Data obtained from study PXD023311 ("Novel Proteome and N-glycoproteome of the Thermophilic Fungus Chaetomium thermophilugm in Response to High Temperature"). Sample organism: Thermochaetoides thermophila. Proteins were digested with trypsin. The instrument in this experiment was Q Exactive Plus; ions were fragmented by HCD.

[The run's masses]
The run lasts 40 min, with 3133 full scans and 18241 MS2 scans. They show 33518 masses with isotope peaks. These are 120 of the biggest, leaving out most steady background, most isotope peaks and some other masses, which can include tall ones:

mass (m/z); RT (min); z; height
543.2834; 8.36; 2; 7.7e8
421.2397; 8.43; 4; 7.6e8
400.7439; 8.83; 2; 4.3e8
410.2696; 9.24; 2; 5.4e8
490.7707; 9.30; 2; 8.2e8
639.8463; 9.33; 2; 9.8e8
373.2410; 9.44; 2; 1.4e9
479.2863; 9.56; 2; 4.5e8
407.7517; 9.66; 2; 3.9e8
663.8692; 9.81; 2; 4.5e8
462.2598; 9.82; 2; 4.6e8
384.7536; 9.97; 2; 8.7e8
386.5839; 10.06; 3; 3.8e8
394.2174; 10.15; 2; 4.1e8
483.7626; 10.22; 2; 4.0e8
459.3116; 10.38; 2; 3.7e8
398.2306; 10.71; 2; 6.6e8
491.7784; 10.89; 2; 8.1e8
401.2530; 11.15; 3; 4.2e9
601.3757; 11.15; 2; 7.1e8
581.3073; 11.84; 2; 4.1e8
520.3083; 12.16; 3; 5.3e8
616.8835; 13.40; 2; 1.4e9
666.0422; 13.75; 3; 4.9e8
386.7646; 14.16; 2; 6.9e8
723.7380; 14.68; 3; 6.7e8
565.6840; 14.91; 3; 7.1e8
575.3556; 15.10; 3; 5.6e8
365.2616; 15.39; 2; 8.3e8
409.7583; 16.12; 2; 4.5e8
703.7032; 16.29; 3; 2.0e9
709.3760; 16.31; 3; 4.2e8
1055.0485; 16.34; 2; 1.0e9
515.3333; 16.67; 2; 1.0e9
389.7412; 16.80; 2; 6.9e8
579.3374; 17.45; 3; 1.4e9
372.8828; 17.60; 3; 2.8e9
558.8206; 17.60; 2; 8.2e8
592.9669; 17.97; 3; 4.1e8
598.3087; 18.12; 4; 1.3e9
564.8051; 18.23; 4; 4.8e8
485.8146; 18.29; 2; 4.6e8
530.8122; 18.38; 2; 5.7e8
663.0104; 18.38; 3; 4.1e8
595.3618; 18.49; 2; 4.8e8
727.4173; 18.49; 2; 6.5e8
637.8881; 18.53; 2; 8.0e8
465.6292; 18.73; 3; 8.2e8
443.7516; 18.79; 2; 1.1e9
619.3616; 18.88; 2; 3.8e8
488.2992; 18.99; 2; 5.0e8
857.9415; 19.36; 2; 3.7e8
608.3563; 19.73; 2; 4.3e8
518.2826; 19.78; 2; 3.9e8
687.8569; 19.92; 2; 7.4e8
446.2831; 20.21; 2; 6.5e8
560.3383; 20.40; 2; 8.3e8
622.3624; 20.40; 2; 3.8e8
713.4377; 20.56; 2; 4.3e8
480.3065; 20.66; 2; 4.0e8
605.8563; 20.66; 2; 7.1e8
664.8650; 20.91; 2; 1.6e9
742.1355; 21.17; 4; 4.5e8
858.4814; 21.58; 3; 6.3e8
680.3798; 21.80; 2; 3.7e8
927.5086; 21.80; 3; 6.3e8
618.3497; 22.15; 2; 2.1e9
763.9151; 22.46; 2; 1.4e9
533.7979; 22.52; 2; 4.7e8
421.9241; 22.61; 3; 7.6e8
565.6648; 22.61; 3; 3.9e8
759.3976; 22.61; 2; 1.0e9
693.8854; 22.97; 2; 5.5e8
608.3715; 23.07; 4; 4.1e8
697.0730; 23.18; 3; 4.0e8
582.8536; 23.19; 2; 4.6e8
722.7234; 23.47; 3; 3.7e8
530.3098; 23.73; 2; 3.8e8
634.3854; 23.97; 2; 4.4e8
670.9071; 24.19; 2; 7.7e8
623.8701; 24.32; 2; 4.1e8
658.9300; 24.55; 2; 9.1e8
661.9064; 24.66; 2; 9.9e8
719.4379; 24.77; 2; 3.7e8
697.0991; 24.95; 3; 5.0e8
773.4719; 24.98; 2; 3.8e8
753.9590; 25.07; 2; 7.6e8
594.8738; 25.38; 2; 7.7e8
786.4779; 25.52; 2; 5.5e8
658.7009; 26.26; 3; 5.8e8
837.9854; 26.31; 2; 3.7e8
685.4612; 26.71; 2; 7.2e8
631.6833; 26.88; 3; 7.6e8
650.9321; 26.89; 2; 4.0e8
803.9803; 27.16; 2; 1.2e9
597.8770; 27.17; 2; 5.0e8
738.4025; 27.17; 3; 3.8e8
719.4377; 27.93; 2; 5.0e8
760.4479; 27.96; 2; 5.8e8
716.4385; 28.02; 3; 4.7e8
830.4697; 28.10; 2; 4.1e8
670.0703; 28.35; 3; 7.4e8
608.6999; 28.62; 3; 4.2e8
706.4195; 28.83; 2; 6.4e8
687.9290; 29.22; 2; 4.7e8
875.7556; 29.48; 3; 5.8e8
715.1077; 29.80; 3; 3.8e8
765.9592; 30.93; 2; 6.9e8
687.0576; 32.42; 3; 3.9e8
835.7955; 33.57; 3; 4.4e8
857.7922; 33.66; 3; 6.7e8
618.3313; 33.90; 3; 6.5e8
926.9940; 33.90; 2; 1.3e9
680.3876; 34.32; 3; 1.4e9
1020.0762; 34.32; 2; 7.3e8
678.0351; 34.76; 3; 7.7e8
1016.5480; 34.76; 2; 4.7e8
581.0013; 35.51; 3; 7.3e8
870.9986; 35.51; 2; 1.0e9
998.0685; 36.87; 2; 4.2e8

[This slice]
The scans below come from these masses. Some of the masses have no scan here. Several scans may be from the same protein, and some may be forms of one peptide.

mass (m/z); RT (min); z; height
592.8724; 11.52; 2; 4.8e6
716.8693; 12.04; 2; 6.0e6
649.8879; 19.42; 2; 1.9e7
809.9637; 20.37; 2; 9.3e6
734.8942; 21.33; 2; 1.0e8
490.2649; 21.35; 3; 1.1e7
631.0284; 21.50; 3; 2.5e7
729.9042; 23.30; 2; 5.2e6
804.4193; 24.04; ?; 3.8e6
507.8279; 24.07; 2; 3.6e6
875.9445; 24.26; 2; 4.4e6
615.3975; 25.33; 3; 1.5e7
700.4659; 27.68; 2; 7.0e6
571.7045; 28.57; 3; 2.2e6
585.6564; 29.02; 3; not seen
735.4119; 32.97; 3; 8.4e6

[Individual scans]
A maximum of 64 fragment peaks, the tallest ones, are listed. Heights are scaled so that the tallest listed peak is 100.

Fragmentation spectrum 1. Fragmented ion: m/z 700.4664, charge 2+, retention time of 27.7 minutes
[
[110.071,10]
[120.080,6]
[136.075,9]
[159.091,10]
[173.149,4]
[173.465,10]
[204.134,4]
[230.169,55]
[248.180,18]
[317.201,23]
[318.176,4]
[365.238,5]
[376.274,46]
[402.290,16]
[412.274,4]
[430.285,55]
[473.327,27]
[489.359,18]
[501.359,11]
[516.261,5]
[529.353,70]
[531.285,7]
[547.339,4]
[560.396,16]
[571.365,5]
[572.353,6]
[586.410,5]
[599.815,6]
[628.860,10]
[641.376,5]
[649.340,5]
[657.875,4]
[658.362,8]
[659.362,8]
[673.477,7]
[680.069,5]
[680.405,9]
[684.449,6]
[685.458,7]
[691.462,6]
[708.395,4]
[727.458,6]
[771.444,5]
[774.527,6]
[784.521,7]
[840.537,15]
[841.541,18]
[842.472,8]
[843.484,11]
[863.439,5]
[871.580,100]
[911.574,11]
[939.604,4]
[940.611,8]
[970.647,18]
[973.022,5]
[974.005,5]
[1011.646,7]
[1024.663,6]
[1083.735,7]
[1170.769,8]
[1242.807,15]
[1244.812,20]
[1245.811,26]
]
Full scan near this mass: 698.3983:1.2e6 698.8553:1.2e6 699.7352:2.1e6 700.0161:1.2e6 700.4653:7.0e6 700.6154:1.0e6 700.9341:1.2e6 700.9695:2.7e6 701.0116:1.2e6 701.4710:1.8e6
Assignments: 230.17 whole tag; 317.20 b1; 376.27 y1; 402.29 a2; 412.27 b2-H2O; 430.29 b2; 489.36 y2; 501.36 a3; 529.35 b3; 560.40 y3; 673.48 y4; 691.46 p-H2O^2; 727.46 b5; 774.53 y5; 840.54 b6; 871.58 y6; 911.57 b7; 970.65 y7; 1024.66 b8; 1083.74 y8
Proposed peptide: [TMT6plex]-SIVPTLALK[TMT6plex]
Reliability: 99%

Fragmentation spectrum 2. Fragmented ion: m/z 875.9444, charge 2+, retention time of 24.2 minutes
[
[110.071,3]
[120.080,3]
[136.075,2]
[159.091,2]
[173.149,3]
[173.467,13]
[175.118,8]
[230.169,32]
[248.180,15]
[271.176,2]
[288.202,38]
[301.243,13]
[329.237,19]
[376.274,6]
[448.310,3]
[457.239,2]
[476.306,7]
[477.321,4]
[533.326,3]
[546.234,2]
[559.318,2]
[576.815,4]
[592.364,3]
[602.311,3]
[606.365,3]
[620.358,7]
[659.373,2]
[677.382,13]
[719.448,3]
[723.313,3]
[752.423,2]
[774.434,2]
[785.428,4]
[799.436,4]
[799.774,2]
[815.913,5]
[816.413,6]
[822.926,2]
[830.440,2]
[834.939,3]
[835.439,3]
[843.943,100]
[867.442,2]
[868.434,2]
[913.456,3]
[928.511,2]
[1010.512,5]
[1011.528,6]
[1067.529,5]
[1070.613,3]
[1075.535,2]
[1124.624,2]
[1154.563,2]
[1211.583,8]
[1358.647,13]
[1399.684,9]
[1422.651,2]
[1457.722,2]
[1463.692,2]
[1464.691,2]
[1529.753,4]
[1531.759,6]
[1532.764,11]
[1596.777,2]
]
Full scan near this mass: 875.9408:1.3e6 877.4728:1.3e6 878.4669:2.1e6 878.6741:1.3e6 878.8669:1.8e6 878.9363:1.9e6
Assignments: 120.08 immonium F; 175.12 y1; 230.17 whole tag; 271.18 y2-NH3; 288.20 y2; 301.24 a1; 329.24 b1; 448.31 a2; 476.31 b2; 533.33 b3; 546.23 y4-NH3; 592.36 a4; 620.36 b4; 659.37 b5-H2O; 677.38 b5; 774.43 b6; 843.94 p-CH4SO^2; 913.46 y8-CH4SO; 928.51 b8; 1010.51 y9-CH4SO; 1067.53 y10-CH4SO; 1075.54 b9; 1124.62 b10-CH4SO; 1154.56 y11-CH4SO; 1211.58 y12-CH4SO; 1358.65 y13-CH4SO; 1399.68 b12-CH4SO; 1422.65 y13; 1463.69 b12; 1464.69 b12 13C
Proposed peptide: [TMT6plex]-VFGSGPPGM[Oxidation]IC[Carbamidomethyl]DLR
Reliability: 99%

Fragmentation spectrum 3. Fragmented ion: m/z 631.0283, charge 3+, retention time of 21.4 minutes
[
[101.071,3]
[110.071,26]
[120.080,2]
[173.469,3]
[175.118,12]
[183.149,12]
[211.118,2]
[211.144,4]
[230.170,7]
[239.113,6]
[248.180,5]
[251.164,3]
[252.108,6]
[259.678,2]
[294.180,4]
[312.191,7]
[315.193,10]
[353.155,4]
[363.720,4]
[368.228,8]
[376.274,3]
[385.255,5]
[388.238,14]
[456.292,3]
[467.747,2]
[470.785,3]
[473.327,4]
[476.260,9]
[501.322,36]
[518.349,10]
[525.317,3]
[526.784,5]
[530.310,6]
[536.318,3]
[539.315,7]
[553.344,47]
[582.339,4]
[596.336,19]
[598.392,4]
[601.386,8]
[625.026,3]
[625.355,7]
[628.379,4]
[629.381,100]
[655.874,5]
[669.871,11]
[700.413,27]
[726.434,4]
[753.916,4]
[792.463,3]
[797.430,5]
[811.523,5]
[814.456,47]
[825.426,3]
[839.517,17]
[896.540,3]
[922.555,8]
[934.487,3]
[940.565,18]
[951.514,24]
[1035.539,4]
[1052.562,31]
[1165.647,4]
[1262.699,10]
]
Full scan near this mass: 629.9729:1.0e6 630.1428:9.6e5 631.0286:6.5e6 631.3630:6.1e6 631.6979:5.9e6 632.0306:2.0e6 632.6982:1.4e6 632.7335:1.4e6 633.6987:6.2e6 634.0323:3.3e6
Assignments: 101.07 immonium Q; 110.07 immonium H; 120.08 immonium F; 175.12 y1; 183.15 internal-PI-CO; 211.12 internal-TH-CO; 211.14 internal-PI; 230.17 whole tag; 239.11 internal-TH; 252.11 internal-HN; 294.18 internal-PIT-H2O; 312.19 internal-PIT; 353.16 internal-THN; 368.23 y3-NH3; 385.26 y3; 388.24 b2; 456.29 y4; 467.75 y8-NH3^2; 473.33 a3; 476.26 y8^2; 501.32 b3; 526.78 y9^2; 530.31 b8-H2O^2; 536.32 y5-NH3; 539.32 b8^2; 553.34 y5; 596.34 b9^2; 601.39 a4; 625.03 p-H2O^3; 625.36 p-NH3^3; 629.38 b4; 669.87 b10^2; 700.41 y6; 726.43 b5; 753.92 b12^2; 797.43 y7-NH3; 811.52 a6; 814.46 y7; 839.52 b6; 922.56 b7-H2O; 934.49 y8-NH3; 940.57 b7; 951.51 y8; 1035.54 y9-NH3; 1052.56 y9; 1165.65 y10; 1262.70 y11
Proposed peptide: [TMT6plex]-SALQPITHNFPAPIR
Reliability: 99%

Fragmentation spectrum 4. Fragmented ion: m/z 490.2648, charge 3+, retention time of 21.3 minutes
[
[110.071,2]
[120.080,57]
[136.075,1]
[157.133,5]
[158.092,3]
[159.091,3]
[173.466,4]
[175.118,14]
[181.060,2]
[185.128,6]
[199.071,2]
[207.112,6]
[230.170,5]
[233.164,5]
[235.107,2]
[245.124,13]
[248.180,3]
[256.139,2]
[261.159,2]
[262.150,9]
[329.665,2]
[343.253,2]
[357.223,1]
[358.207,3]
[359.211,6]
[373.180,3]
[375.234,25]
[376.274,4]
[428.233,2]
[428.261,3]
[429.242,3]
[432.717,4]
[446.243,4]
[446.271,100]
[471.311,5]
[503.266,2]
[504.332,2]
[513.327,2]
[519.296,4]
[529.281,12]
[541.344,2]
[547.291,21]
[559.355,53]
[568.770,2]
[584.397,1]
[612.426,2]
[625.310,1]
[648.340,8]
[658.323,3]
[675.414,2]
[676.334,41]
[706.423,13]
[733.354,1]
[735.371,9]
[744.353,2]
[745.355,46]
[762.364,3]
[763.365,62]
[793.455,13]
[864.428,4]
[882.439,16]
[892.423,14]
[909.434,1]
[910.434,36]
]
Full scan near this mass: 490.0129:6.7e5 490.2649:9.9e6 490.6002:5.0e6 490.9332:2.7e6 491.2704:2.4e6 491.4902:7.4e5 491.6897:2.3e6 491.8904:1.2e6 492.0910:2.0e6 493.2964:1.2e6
Assignments: 120.08 immonium F; 157.13 internal-IA-CO; 158.09 y1-NH3; 175.12 y1; 185.13 internal-IA; 207.11 internal-SF-CO; 230.17 whole tag; 233.16 internal-FI-CO; 235.11 internal-SF; 245.12 y2-NH3; 261.16 internal-FI; 262.15 y2; 357.22 y3-H2O; 358.21 y3-NH3; 359.21 b1; 375.23 y3; 428.23 b2-H2O; 428.26 y4-H2O; 429.24 y4-NH3; 446.24 b2; 446.27 y4; 503.27 y9-H2O^2; 519.30 a3; 529.28 b3-H2O; 541.34 y5-H2O; 547.29 b3; 559.36 y5; 648.34 a4; 658.32 b4-H2O; 676.33 b4; 706.42 y6; 735.37 a5; 745.36 b5-H2O; 763.37 b5; 793.46 y7; 882.44 a6; 892.42 b6-H2O; 910.43 b6
Proposed peptide: [TMT6plex]-ESTESFIAISR
Reliability: 99%

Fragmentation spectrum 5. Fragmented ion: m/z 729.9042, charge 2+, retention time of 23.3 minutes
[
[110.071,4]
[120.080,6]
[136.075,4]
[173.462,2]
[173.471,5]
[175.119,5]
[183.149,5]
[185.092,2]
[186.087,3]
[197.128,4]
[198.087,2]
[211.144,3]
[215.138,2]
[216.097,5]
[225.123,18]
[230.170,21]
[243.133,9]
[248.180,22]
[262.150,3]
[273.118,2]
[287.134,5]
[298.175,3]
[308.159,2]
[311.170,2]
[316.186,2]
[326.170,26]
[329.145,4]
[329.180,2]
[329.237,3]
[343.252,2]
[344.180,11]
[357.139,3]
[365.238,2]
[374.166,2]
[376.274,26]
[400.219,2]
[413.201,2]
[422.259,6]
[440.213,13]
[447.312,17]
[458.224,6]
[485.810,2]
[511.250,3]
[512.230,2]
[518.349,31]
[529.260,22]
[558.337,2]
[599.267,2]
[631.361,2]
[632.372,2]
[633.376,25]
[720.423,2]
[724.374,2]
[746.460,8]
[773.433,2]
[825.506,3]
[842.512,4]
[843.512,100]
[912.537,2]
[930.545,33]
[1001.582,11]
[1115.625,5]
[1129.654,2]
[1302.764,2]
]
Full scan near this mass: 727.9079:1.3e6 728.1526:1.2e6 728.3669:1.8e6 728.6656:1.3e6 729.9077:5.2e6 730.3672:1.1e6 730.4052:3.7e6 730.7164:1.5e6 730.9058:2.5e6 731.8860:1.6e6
Assignments: 183.15 internal-PL-CO; 185.09 internal-SP; 186.09 internal-NA; 198.09 internal-TN-H2O; 211.14 internal-PL; 215.14 a2; 216.10 internal-TN; 225.12 b2-H2O; 230.17 whole tag; 243.13 b2; 273.12 internal-NAS; 287.13 internal-TNA; 298.18 internal-SPL; 311.17 internal-LTN-H2O; 316.19 a3; 326.17 b3-H2O; 329.18 internal-LTN; 344.18 b3; 374.17 internal-TNAS; 376.27 y1; 400.22 internal-LTNA; 413.20 internal-SPLD; 422.26 y6^2; 440.21 b4-H2O; 447.31 y2; 458.22 b4; 511.25 b5-H2O; 512.23 b5-NH3; 518.35 y3; 529.26 b5; 599.27 b6-NH3; 633.38 y4; 746.46 y5; 825.51 y6-H2O; 843.51 y6; 912.54 y7-H2O; 930.55 y7; 1001.58 y8; 1115.63 y9
Proposed peptide: [Acetyl]-SLTNASPLDAAK[TMT6plex]
Reliability: 99%

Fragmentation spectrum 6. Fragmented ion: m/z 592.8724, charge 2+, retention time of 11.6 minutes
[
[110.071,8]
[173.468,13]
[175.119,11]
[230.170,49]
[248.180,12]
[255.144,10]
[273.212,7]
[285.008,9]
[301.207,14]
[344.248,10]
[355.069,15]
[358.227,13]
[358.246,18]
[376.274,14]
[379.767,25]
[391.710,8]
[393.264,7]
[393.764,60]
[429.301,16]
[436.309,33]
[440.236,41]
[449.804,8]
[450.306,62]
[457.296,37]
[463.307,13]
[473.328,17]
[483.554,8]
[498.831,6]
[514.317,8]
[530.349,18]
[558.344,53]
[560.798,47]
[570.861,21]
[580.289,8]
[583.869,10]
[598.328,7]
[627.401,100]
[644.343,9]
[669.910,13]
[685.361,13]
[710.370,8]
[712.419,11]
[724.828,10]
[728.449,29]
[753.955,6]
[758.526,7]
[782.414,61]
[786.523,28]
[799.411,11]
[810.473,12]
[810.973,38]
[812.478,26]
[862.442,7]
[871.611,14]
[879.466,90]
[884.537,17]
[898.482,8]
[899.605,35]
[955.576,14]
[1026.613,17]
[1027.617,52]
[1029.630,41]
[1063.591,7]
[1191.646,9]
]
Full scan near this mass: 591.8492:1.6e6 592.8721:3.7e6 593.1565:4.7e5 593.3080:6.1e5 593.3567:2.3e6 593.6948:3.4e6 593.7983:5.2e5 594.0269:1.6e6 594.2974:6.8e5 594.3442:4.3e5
Assignments: 230.17 whole tag; 273.21 a1; 301.21 b1; 358.23 b2; 376.27 y1; 429.30 a3; 457.30 b3; 473.33 y2; 530.35 y3; 558.34 b4; 583.87 p-H2O^2; 627.40 y4; 712.42 b6; 728.45 y5; 884.54 y7
Proposed peptide: [TMT6plex]-AGVTPGPK[TMT6plex]
Reliability: 99%
Likely also present: [TMT6plex]-K[TMT6plex]GAALPPSTGPAPR/3 at m/z 593.36, with 175.12 y1; 598.33 y6; 685.36 y7; 782.41 y8; 786.52 b4; 879.47 y9; 899.61 b5; 1063.59 y11; 1191.65 y13

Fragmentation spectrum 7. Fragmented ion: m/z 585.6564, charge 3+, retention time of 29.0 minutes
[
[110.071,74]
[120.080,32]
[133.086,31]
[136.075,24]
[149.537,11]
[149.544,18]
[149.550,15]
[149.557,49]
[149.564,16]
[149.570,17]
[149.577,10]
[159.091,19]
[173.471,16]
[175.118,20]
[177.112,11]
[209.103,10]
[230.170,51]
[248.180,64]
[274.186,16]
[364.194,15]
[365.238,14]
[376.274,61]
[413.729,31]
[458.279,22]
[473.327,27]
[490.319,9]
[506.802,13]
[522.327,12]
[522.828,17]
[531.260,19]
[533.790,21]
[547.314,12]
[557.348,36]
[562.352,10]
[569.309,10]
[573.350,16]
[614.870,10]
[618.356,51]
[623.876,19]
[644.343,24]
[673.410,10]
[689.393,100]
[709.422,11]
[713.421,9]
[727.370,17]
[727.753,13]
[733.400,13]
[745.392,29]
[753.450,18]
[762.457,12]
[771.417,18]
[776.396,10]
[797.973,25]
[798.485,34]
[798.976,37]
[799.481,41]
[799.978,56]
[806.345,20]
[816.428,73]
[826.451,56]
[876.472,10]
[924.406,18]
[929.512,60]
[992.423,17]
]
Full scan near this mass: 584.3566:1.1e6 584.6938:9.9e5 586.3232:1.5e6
Assignments: 110.07 immonium H; 175.12 y1; 230.17 whole tag; 413.73 y8^2; 531.26 b3; 533.79 b8^2; 547.31 y5; 569.31 b9^2; 618.36 y6; 644.34 b4; 689.39 y7; 745.39 b5; 816.43 b6; 826.45 y8; 929.51 b7
Proposed peptide: [TMT6plex]-N[Deamidated]DALTAIHAALTASR
Reliability: 95%

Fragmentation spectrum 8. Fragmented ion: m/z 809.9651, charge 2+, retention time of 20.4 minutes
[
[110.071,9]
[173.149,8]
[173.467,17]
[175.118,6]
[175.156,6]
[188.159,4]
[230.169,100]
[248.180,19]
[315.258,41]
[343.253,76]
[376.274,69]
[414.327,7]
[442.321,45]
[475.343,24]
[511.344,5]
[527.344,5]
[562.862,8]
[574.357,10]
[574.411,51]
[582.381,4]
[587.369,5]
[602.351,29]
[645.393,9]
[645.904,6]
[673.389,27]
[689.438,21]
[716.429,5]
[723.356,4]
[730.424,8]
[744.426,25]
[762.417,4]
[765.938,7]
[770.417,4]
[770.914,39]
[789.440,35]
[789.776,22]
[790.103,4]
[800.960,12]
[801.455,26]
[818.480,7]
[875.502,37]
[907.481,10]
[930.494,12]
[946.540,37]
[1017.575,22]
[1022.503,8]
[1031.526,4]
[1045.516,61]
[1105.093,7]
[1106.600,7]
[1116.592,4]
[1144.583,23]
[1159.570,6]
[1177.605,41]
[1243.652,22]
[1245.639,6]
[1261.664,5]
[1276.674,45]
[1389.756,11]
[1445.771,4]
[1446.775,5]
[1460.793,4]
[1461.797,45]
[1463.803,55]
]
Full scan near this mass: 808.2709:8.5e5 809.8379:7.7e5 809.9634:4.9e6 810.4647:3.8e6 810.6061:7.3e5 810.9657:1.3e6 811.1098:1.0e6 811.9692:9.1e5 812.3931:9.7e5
Assignments: 230.17 whole tag; 315.26 a1; 343.25 b1; 376.27 y1; 414.33 a2; 442.32 b2; 475.34 y2; 574.36 a3; 574.41 y3; 602.35 b3; 645.39 a4; 673.39 b4; 689.44 y4; 716.43 a5; 744.43 b5; 800.96 p-H2O^2; 818.48 y5; 875.50 y6; 930.49 b7; 946.54 y7; 1017.58 y8; 1045.52 b8; 1116.59 a9; 1144.58 b9; 1177.61 y9; 1243.65 b10; 1276.67 y10
Proposed peptide: [TMT6plex]-IVC[Carbamidomethyl]AAGEDVVK[TMT6plex]
Reliability: 99%

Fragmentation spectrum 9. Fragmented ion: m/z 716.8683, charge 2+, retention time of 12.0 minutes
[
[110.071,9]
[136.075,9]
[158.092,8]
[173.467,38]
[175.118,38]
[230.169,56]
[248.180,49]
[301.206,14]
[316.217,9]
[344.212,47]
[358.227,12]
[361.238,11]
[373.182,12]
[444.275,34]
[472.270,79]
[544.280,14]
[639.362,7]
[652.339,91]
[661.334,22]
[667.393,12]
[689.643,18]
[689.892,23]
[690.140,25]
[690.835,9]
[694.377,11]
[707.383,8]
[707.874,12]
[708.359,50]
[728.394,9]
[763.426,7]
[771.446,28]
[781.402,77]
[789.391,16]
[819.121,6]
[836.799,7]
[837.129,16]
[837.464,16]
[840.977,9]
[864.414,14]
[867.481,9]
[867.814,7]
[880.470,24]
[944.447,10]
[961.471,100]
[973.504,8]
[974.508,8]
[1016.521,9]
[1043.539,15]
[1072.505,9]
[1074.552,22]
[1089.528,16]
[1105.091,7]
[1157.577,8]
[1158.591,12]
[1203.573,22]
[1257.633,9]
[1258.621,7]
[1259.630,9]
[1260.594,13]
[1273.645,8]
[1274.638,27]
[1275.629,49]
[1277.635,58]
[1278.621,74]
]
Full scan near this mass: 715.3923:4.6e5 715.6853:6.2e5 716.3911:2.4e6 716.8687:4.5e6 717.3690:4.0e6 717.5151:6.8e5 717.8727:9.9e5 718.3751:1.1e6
Assignments: 136.08 immonium Y; 158.09 y1-NH3; 175.12 y1; 230.17 whole tag; 316.22 a1; 344.21 b1; 373.18 y3-NH3; 444.28 a2; 472.27 b2; 652.34 y5; 708.36 p-NH3^2; 781.40 b5; 864.41 y7; 880.47 b6; 944.45 y8-NH3; 961.47 y8; 1043.54 b7; 1072.51 y9-NH3; 1089.53 y9; 1157.58 b8; 1258.62 b9; 1259.63 b9 13C
Proposed peptide: [TMT6plex]-NQPPDVYNTR
Reliability: 99%

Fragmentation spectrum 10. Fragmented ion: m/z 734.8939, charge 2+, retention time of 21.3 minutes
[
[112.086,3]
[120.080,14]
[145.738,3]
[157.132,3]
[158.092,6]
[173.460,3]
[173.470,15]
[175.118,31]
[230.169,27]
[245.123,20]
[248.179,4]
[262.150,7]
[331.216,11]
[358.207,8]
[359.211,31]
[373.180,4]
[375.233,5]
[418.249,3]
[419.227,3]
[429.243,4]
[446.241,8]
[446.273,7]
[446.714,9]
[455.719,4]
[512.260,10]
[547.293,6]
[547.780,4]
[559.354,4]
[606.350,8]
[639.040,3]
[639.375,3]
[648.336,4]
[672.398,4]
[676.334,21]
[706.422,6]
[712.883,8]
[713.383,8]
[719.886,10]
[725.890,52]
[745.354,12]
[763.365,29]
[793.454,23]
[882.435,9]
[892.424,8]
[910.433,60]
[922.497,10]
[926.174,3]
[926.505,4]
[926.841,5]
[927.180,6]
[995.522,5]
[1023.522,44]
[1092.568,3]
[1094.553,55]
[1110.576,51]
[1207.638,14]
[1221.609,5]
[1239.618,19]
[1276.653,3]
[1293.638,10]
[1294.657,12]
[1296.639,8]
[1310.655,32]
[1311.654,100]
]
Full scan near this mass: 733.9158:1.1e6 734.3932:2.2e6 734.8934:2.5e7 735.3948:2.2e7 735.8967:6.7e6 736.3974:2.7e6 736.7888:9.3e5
The same neutral mass as scan 4, at another charge and at about the same time. Recurring here: scan 4's b6, y1, y2, y3, y4, y5, y6 and y7.
Assignments: 112.09 immonium R-NH3; 120.08 immonium F; 158.09 y1-NH3; 175.12 y1; 230.17 whole tag; 245.12 y2-NH3; 262.15 y2; 331.22 a1; 358.21 y3-NH3; 359.21 b1; 375.23 y3; 418.25 a2; 419.23 internal-SFIA; 429.24 y4-NH3; 446.24 b2; 446.27 y4; 547.29 b3; 559.35 y5; 648.34 a4; 676.33 b4; 706.42 y6; 725.89 p-H2O^2; 745.35 b5-H2O; 763.37 b5; 793.45 y7; 882.44 a6; 892.42 b6-H2O; 910.43 b6; 922.50 y8; 995.52 a7; 1023.52 b7; 1092.57 y10-H2O; 1094.55 b8; 1110.58 y10; 1207.64 b9; 1276.65 b10-H2O
Proposed peptide: [TMT6plex]-ESTESFIAISR
Reliability: 99%

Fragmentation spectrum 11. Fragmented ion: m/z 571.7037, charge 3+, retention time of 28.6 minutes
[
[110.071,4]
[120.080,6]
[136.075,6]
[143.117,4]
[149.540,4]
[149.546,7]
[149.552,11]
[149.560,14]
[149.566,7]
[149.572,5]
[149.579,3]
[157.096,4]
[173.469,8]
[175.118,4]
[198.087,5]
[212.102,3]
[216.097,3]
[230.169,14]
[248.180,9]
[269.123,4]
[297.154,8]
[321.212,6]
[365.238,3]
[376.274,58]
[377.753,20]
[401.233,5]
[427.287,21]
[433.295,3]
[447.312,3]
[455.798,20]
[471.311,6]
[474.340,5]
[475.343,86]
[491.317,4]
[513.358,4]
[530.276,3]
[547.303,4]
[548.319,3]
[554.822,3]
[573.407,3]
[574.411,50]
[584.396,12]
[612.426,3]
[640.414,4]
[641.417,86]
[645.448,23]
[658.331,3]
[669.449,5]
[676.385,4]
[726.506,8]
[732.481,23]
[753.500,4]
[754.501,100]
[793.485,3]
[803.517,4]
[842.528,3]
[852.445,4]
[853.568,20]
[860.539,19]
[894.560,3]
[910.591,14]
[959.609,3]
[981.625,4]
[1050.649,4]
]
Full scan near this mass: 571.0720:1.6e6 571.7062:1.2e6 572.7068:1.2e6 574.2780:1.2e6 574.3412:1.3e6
Assignments: 157.10 internal-VG; 198.09 internal-GAS-H2O; 216.10 internal-GAS; 230.17 whole tag; 376.27 y1; 471.31 b3; 475.34 y2; 574.41 y3; 584.40 b4; 641.42 b5; 645.45 y4; 726.51 a6; 732.48 y5; 754.50 b6; 803.52 y6; 842.53 y7-H2O; 853.57 b7; 860.54 y7; 910.59 b8; 959.61 y8; 981.63 b9; 1050.65 b10-H2O
Proposed peptide: [TMT6plex]-ALGIGIVGASAVVK[TMT6plex]
Reliability: 99%

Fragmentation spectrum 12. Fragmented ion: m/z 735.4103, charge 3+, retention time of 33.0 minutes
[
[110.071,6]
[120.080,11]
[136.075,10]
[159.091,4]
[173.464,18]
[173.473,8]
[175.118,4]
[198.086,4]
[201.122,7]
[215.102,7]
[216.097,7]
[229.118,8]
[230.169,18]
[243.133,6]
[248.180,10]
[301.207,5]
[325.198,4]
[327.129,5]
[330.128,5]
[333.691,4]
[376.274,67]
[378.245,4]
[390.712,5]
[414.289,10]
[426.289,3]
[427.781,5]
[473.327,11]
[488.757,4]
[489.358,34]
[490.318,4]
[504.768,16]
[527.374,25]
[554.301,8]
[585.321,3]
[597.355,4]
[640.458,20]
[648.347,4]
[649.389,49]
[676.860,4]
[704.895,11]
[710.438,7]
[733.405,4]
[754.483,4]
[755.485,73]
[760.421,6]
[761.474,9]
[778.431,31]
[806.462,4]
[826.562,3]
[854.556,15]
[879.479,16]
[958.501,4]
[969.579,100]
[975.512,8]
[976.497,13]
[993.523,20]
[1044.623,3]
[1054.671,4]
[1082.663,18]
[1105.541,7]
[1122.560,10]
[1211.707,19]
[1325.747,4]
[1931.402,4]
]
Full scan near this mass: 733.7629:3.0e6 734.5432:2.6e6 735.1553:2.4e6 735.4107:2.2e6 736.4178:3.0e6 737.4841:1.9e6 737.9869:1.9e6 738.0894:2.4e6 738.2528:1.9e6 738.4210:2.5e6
Assignments: 198.09 internal-NT-H2O; 201.12 internal-LD-CO; 215.10 internal-DV; 216.10 internal-NT; 229.12 internal-LD; 230.17 whole tag; 243.13 internal-LE; 301.21 b1; 325.20 y3^2; 330.13 internal-DVD; 376.27 y1; 414.29 b2; 489.36 y2; 527.37 b3; 640.46 b4; 649.39 y3; 755.49 b5; 760.42 y4-H2O; 778.43 y4; 826.56 a6; 854.56 b6; 879.48 y5; 969.58 b7; 975.51 y6-H2O; 976.50 y6-NH3; 993.52 y6; 1054.67 a8; 1082.66 b8; 1105.54 y7-NH3; 1122.56 y7; 1211.71 b9; 1325.75 b10
Proposed peptide: [TMT6plex]-ALLLDVDLENTEC[Carbamidomethyl]LK[TMT6plex]
Reliability: 99%

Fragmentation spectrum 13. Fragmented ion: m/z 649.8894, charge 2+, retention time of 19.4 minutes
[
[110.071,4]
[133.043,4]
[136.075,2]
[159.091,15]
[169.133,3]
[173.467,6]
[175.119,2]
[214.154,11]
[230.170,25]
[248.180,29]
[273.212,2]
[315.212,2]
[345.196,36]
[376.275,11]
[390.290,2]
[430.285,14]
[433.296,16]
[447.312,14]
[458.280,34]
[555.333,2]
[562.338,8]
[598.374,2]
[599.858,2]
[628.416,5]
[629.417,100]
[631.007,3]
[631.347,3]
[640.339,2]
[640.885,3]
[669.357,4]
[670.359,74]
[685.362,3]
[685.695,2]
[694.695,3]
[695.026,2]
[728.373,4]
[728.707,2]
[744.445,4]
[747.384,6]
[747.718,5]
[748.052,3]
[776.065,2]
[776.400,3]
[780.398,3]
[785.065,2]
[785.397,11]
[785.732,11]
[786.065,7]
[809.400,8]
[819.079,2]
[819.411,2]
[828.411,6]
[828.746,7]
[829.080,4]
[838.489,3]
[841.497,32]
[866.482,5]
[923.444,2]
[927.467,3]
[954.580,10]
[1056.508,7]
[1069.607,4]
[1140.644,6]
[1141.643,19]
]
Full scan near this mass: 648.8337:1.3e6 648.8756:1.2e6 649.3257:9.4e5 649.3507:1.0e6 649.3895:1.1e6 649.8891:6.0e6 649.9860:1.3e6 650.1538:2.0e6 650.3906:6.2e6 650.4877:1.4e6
Assignments: 230.17 whole tag; 315.21 y4^2; 345.20 b1; 376.28 y1; 430.29 a2; 433.30 y2; 458.28 b2; 555.33 b3; 629.42 y4; 640.89 p-H2O^2; 670.36 b4; 744.45 y5; 838.49 a6; 841.50 y6; 866.48 b6; 954.58 y7
Proposed peptide: [TMT6plex]-DLPDPVGK[TMT6plex]
Reliability: 99%

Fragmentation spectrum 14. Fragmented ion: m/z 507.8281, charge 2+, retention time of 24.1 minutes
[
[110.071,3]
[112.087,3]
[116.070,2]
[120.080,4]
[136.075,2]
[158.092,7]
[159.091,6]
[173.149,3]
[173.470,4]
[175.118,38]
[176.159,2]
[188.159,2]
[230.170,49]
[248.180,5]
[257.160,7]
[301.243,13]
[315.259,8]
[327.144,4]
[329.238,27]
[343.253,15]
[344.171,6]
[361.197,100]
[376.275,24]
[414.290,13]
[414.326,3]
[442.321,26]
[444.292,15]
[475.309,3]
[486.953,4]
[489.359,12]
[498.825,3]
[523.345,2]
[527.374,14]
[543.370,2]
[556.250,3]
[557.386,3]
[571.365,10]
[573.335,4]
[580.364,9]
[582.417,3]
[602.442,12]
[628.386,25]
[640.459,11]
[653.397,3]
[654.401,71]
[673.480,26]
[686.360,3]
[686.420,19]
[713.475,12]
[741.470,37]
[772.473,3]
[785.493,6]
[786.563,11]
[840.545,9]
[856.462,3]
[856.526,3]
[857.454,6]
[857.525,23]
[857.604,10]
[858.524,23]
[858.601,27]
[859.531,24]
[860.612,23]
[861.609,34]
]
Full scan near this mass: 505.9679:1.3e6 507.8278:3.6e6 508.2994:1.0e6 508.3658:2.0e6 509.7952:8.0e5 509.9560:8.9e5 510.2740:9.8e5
Assignments: 112.09 immonium R-NH3; 158.09 y1-NH3; 175.12 y1; 230.17 whole tag; 257.16 y2-NH3; 301.24 a1; 329.24 b1; 414.33 a2; 442.32 b2; 498.83 p-H2O^2; 573.34 y5; 628.39 b4; 686.42 y6; 713.48 a5; 741.47 b5; 840.55 b6
Proposed peptide: [TMT6plex]-VLDALVR
Reliability: 55%

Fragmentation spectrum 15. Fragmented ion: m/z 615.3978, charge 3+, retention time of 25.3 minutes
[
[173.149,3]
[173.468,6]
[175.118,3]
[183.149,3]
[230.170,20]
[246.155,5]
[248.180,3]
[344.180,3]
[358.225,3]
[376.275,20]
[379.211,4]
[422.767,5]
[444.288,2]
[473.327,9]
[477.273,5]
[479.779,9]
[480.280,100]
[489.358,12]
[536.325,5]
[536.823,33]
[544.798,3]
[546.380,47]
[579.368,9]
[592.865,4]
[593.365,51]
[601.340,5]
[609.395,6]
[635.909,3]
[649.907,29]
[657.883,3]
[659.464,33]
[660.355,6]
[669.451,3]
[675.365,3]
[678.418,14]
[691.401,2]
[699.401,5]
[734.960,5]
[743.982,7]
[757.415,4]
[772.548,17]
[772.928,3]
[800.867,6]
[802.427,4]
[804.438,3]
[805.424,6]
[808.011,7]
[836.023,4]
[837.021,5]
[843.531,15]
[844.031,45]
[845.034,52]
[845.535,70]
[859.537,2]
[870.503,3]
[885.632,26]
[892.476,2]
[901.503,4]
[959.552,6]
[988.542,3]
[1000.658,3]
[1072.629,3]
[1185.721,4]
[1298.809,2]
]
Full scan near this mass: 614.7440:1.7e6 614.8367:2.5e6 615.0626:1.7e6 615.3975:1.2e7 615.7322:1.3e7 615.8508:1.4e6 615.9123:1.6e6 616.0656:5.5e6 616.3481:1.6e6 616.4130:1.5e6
Assignments: 230.17 whole tag; 358.23 b1; 376.28 y1; 422.77 b3^2; 480.28 b4^2; 489.36 y2; 536.82 b5^2; 546.38 y3; 593.37 b6^2; 609.40 p-H2O^3; 649.91 b7^2; 659.46 y4; 678.42 b8^2; 734.96 b9^2; 743.98 y9^2; 772.55 y5; 885.63 y6; 959.55 b4; 1000.66 y7; 1072.63 b5; 1185.72 b6; 1298.81 b7
Proposed peptide: [TMT6plex]-QK[TMT6plex]EDILLGLK[TMT6plex]
Reliability: 99%

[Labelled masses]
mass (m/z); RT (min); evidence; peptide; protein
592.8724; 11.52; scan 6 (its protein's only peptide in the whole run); [TMT6plex]-AGVTPGPK[TMT6plex]; AMP-dependent synthetase/ligase domain-containing protein (G0S7R4) (rests on one peptide)
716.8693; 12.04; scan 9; [TMT6plex]-NQPPDVYNTR; Putative FAD binding protein (G0RZR1)
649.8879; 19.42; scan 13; [TMT6plex]-DLPDPVGK[TMT6plex]; glutamate-5-semialdehyde dehydrogenase (G0SDE5)
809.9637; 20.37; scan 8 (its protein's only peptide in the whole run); [TMT6plex]-IVC[Carbamidomethyl]AAGEDVVK[TMT6plex]; Mitochondrial division protein 1 (G0S6D5) (rests on one peptide)
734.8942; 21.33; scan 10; [TMT6plex]-ESTESFIAISR; glutamate-5-semialdehyde dehydrogenase (G0SDE5)
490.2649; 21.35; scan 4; [TMT6plex]-ESTESFIAISR; glutamate-5-semialdehyde dehydrogenase (G0SDE5)
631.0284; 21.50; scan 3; [TMT6plex]-SALQPITHNFPAPIR; Mannose-P-dolichol utilization defect 1 protein homolog (G0SCZ1)
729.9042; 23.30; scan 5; [Acetyl]-SLTNASPLDAAK[TMT6plex]; glutamate-5-semialdehyde dehydrogenase (G0SDE5)
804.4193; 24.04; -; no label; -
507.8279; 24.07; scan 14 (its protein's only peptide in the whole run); [TMT6plex]-VLDALVR (uncertain); Uncharacterized protein (G0S8A1), if the peptide is right (rests on one peptide)
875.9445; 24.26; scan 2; [TMT6plex]-VFGSGPPGM[Oxidation]IC[Carbamidomethyl]DLR; Putative FAD binding protein (G0RZR1)
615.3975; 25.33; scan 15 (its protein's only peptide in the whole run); [TMT6plex]-QK[TMT6plex]EDILLGLK[TMT6plex]; Cation-transporting ATPase-like protein (G0S4Z4) (rests on one peptide)
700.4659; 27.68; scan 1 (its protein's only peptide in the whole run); [TMT6plex]-SIVPTLALK[TMT6plex]; Very long-chain fatty acid transport protein (G0SAT4) (rests on one peptide)
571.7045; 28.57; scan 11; [TMT6plex]-ALGIGIVGASAVVK[TMT6plex]; Mannose-P-dolichol utilization defect 1 protein homolog (G0SCZ1)
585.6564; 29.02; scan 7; [TMT6plex]-N[Deamidated]DALTAIHAALTASR; glutamate-5-semialdehyde dehydrogenase (G0SDE5)
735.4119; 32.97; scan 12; [TMT6plex]-ALLLDVDLENTEC[Carbamidomethyl]LK[TMT6plex]; Mannose-P-dolichol utilization defect 1 protein homolog (G0SCZ1)

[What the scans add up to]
- Scans 2 and 9: 2 peptides of Putative FAD binding protein (CTHT_0003860, G0RZR1, Chaetomium thermophilum). These scans cover residues 166-175 and 597-610 of its 640 residues.
- Scans 3, 11 and 12: 3 peptides of Mannose-P-dolichol utilization defect 1 protein homolog (CTHT_0058880, G0SCZ1, Chaetomium thermophilum). These scans cover residues 7-21, 35-49 and 55-68 of its 299 residues.
- Scans 4, 5, 7, 10 and 13: 4 peptides of glutamate-5-semialdehyde dehydrogenase (CTHT_0051500, G0SDE5, Chaetomium thermophilum). These scans cover residues 2-13, 31-45, 96-103 and 158-168 of its 447 residues.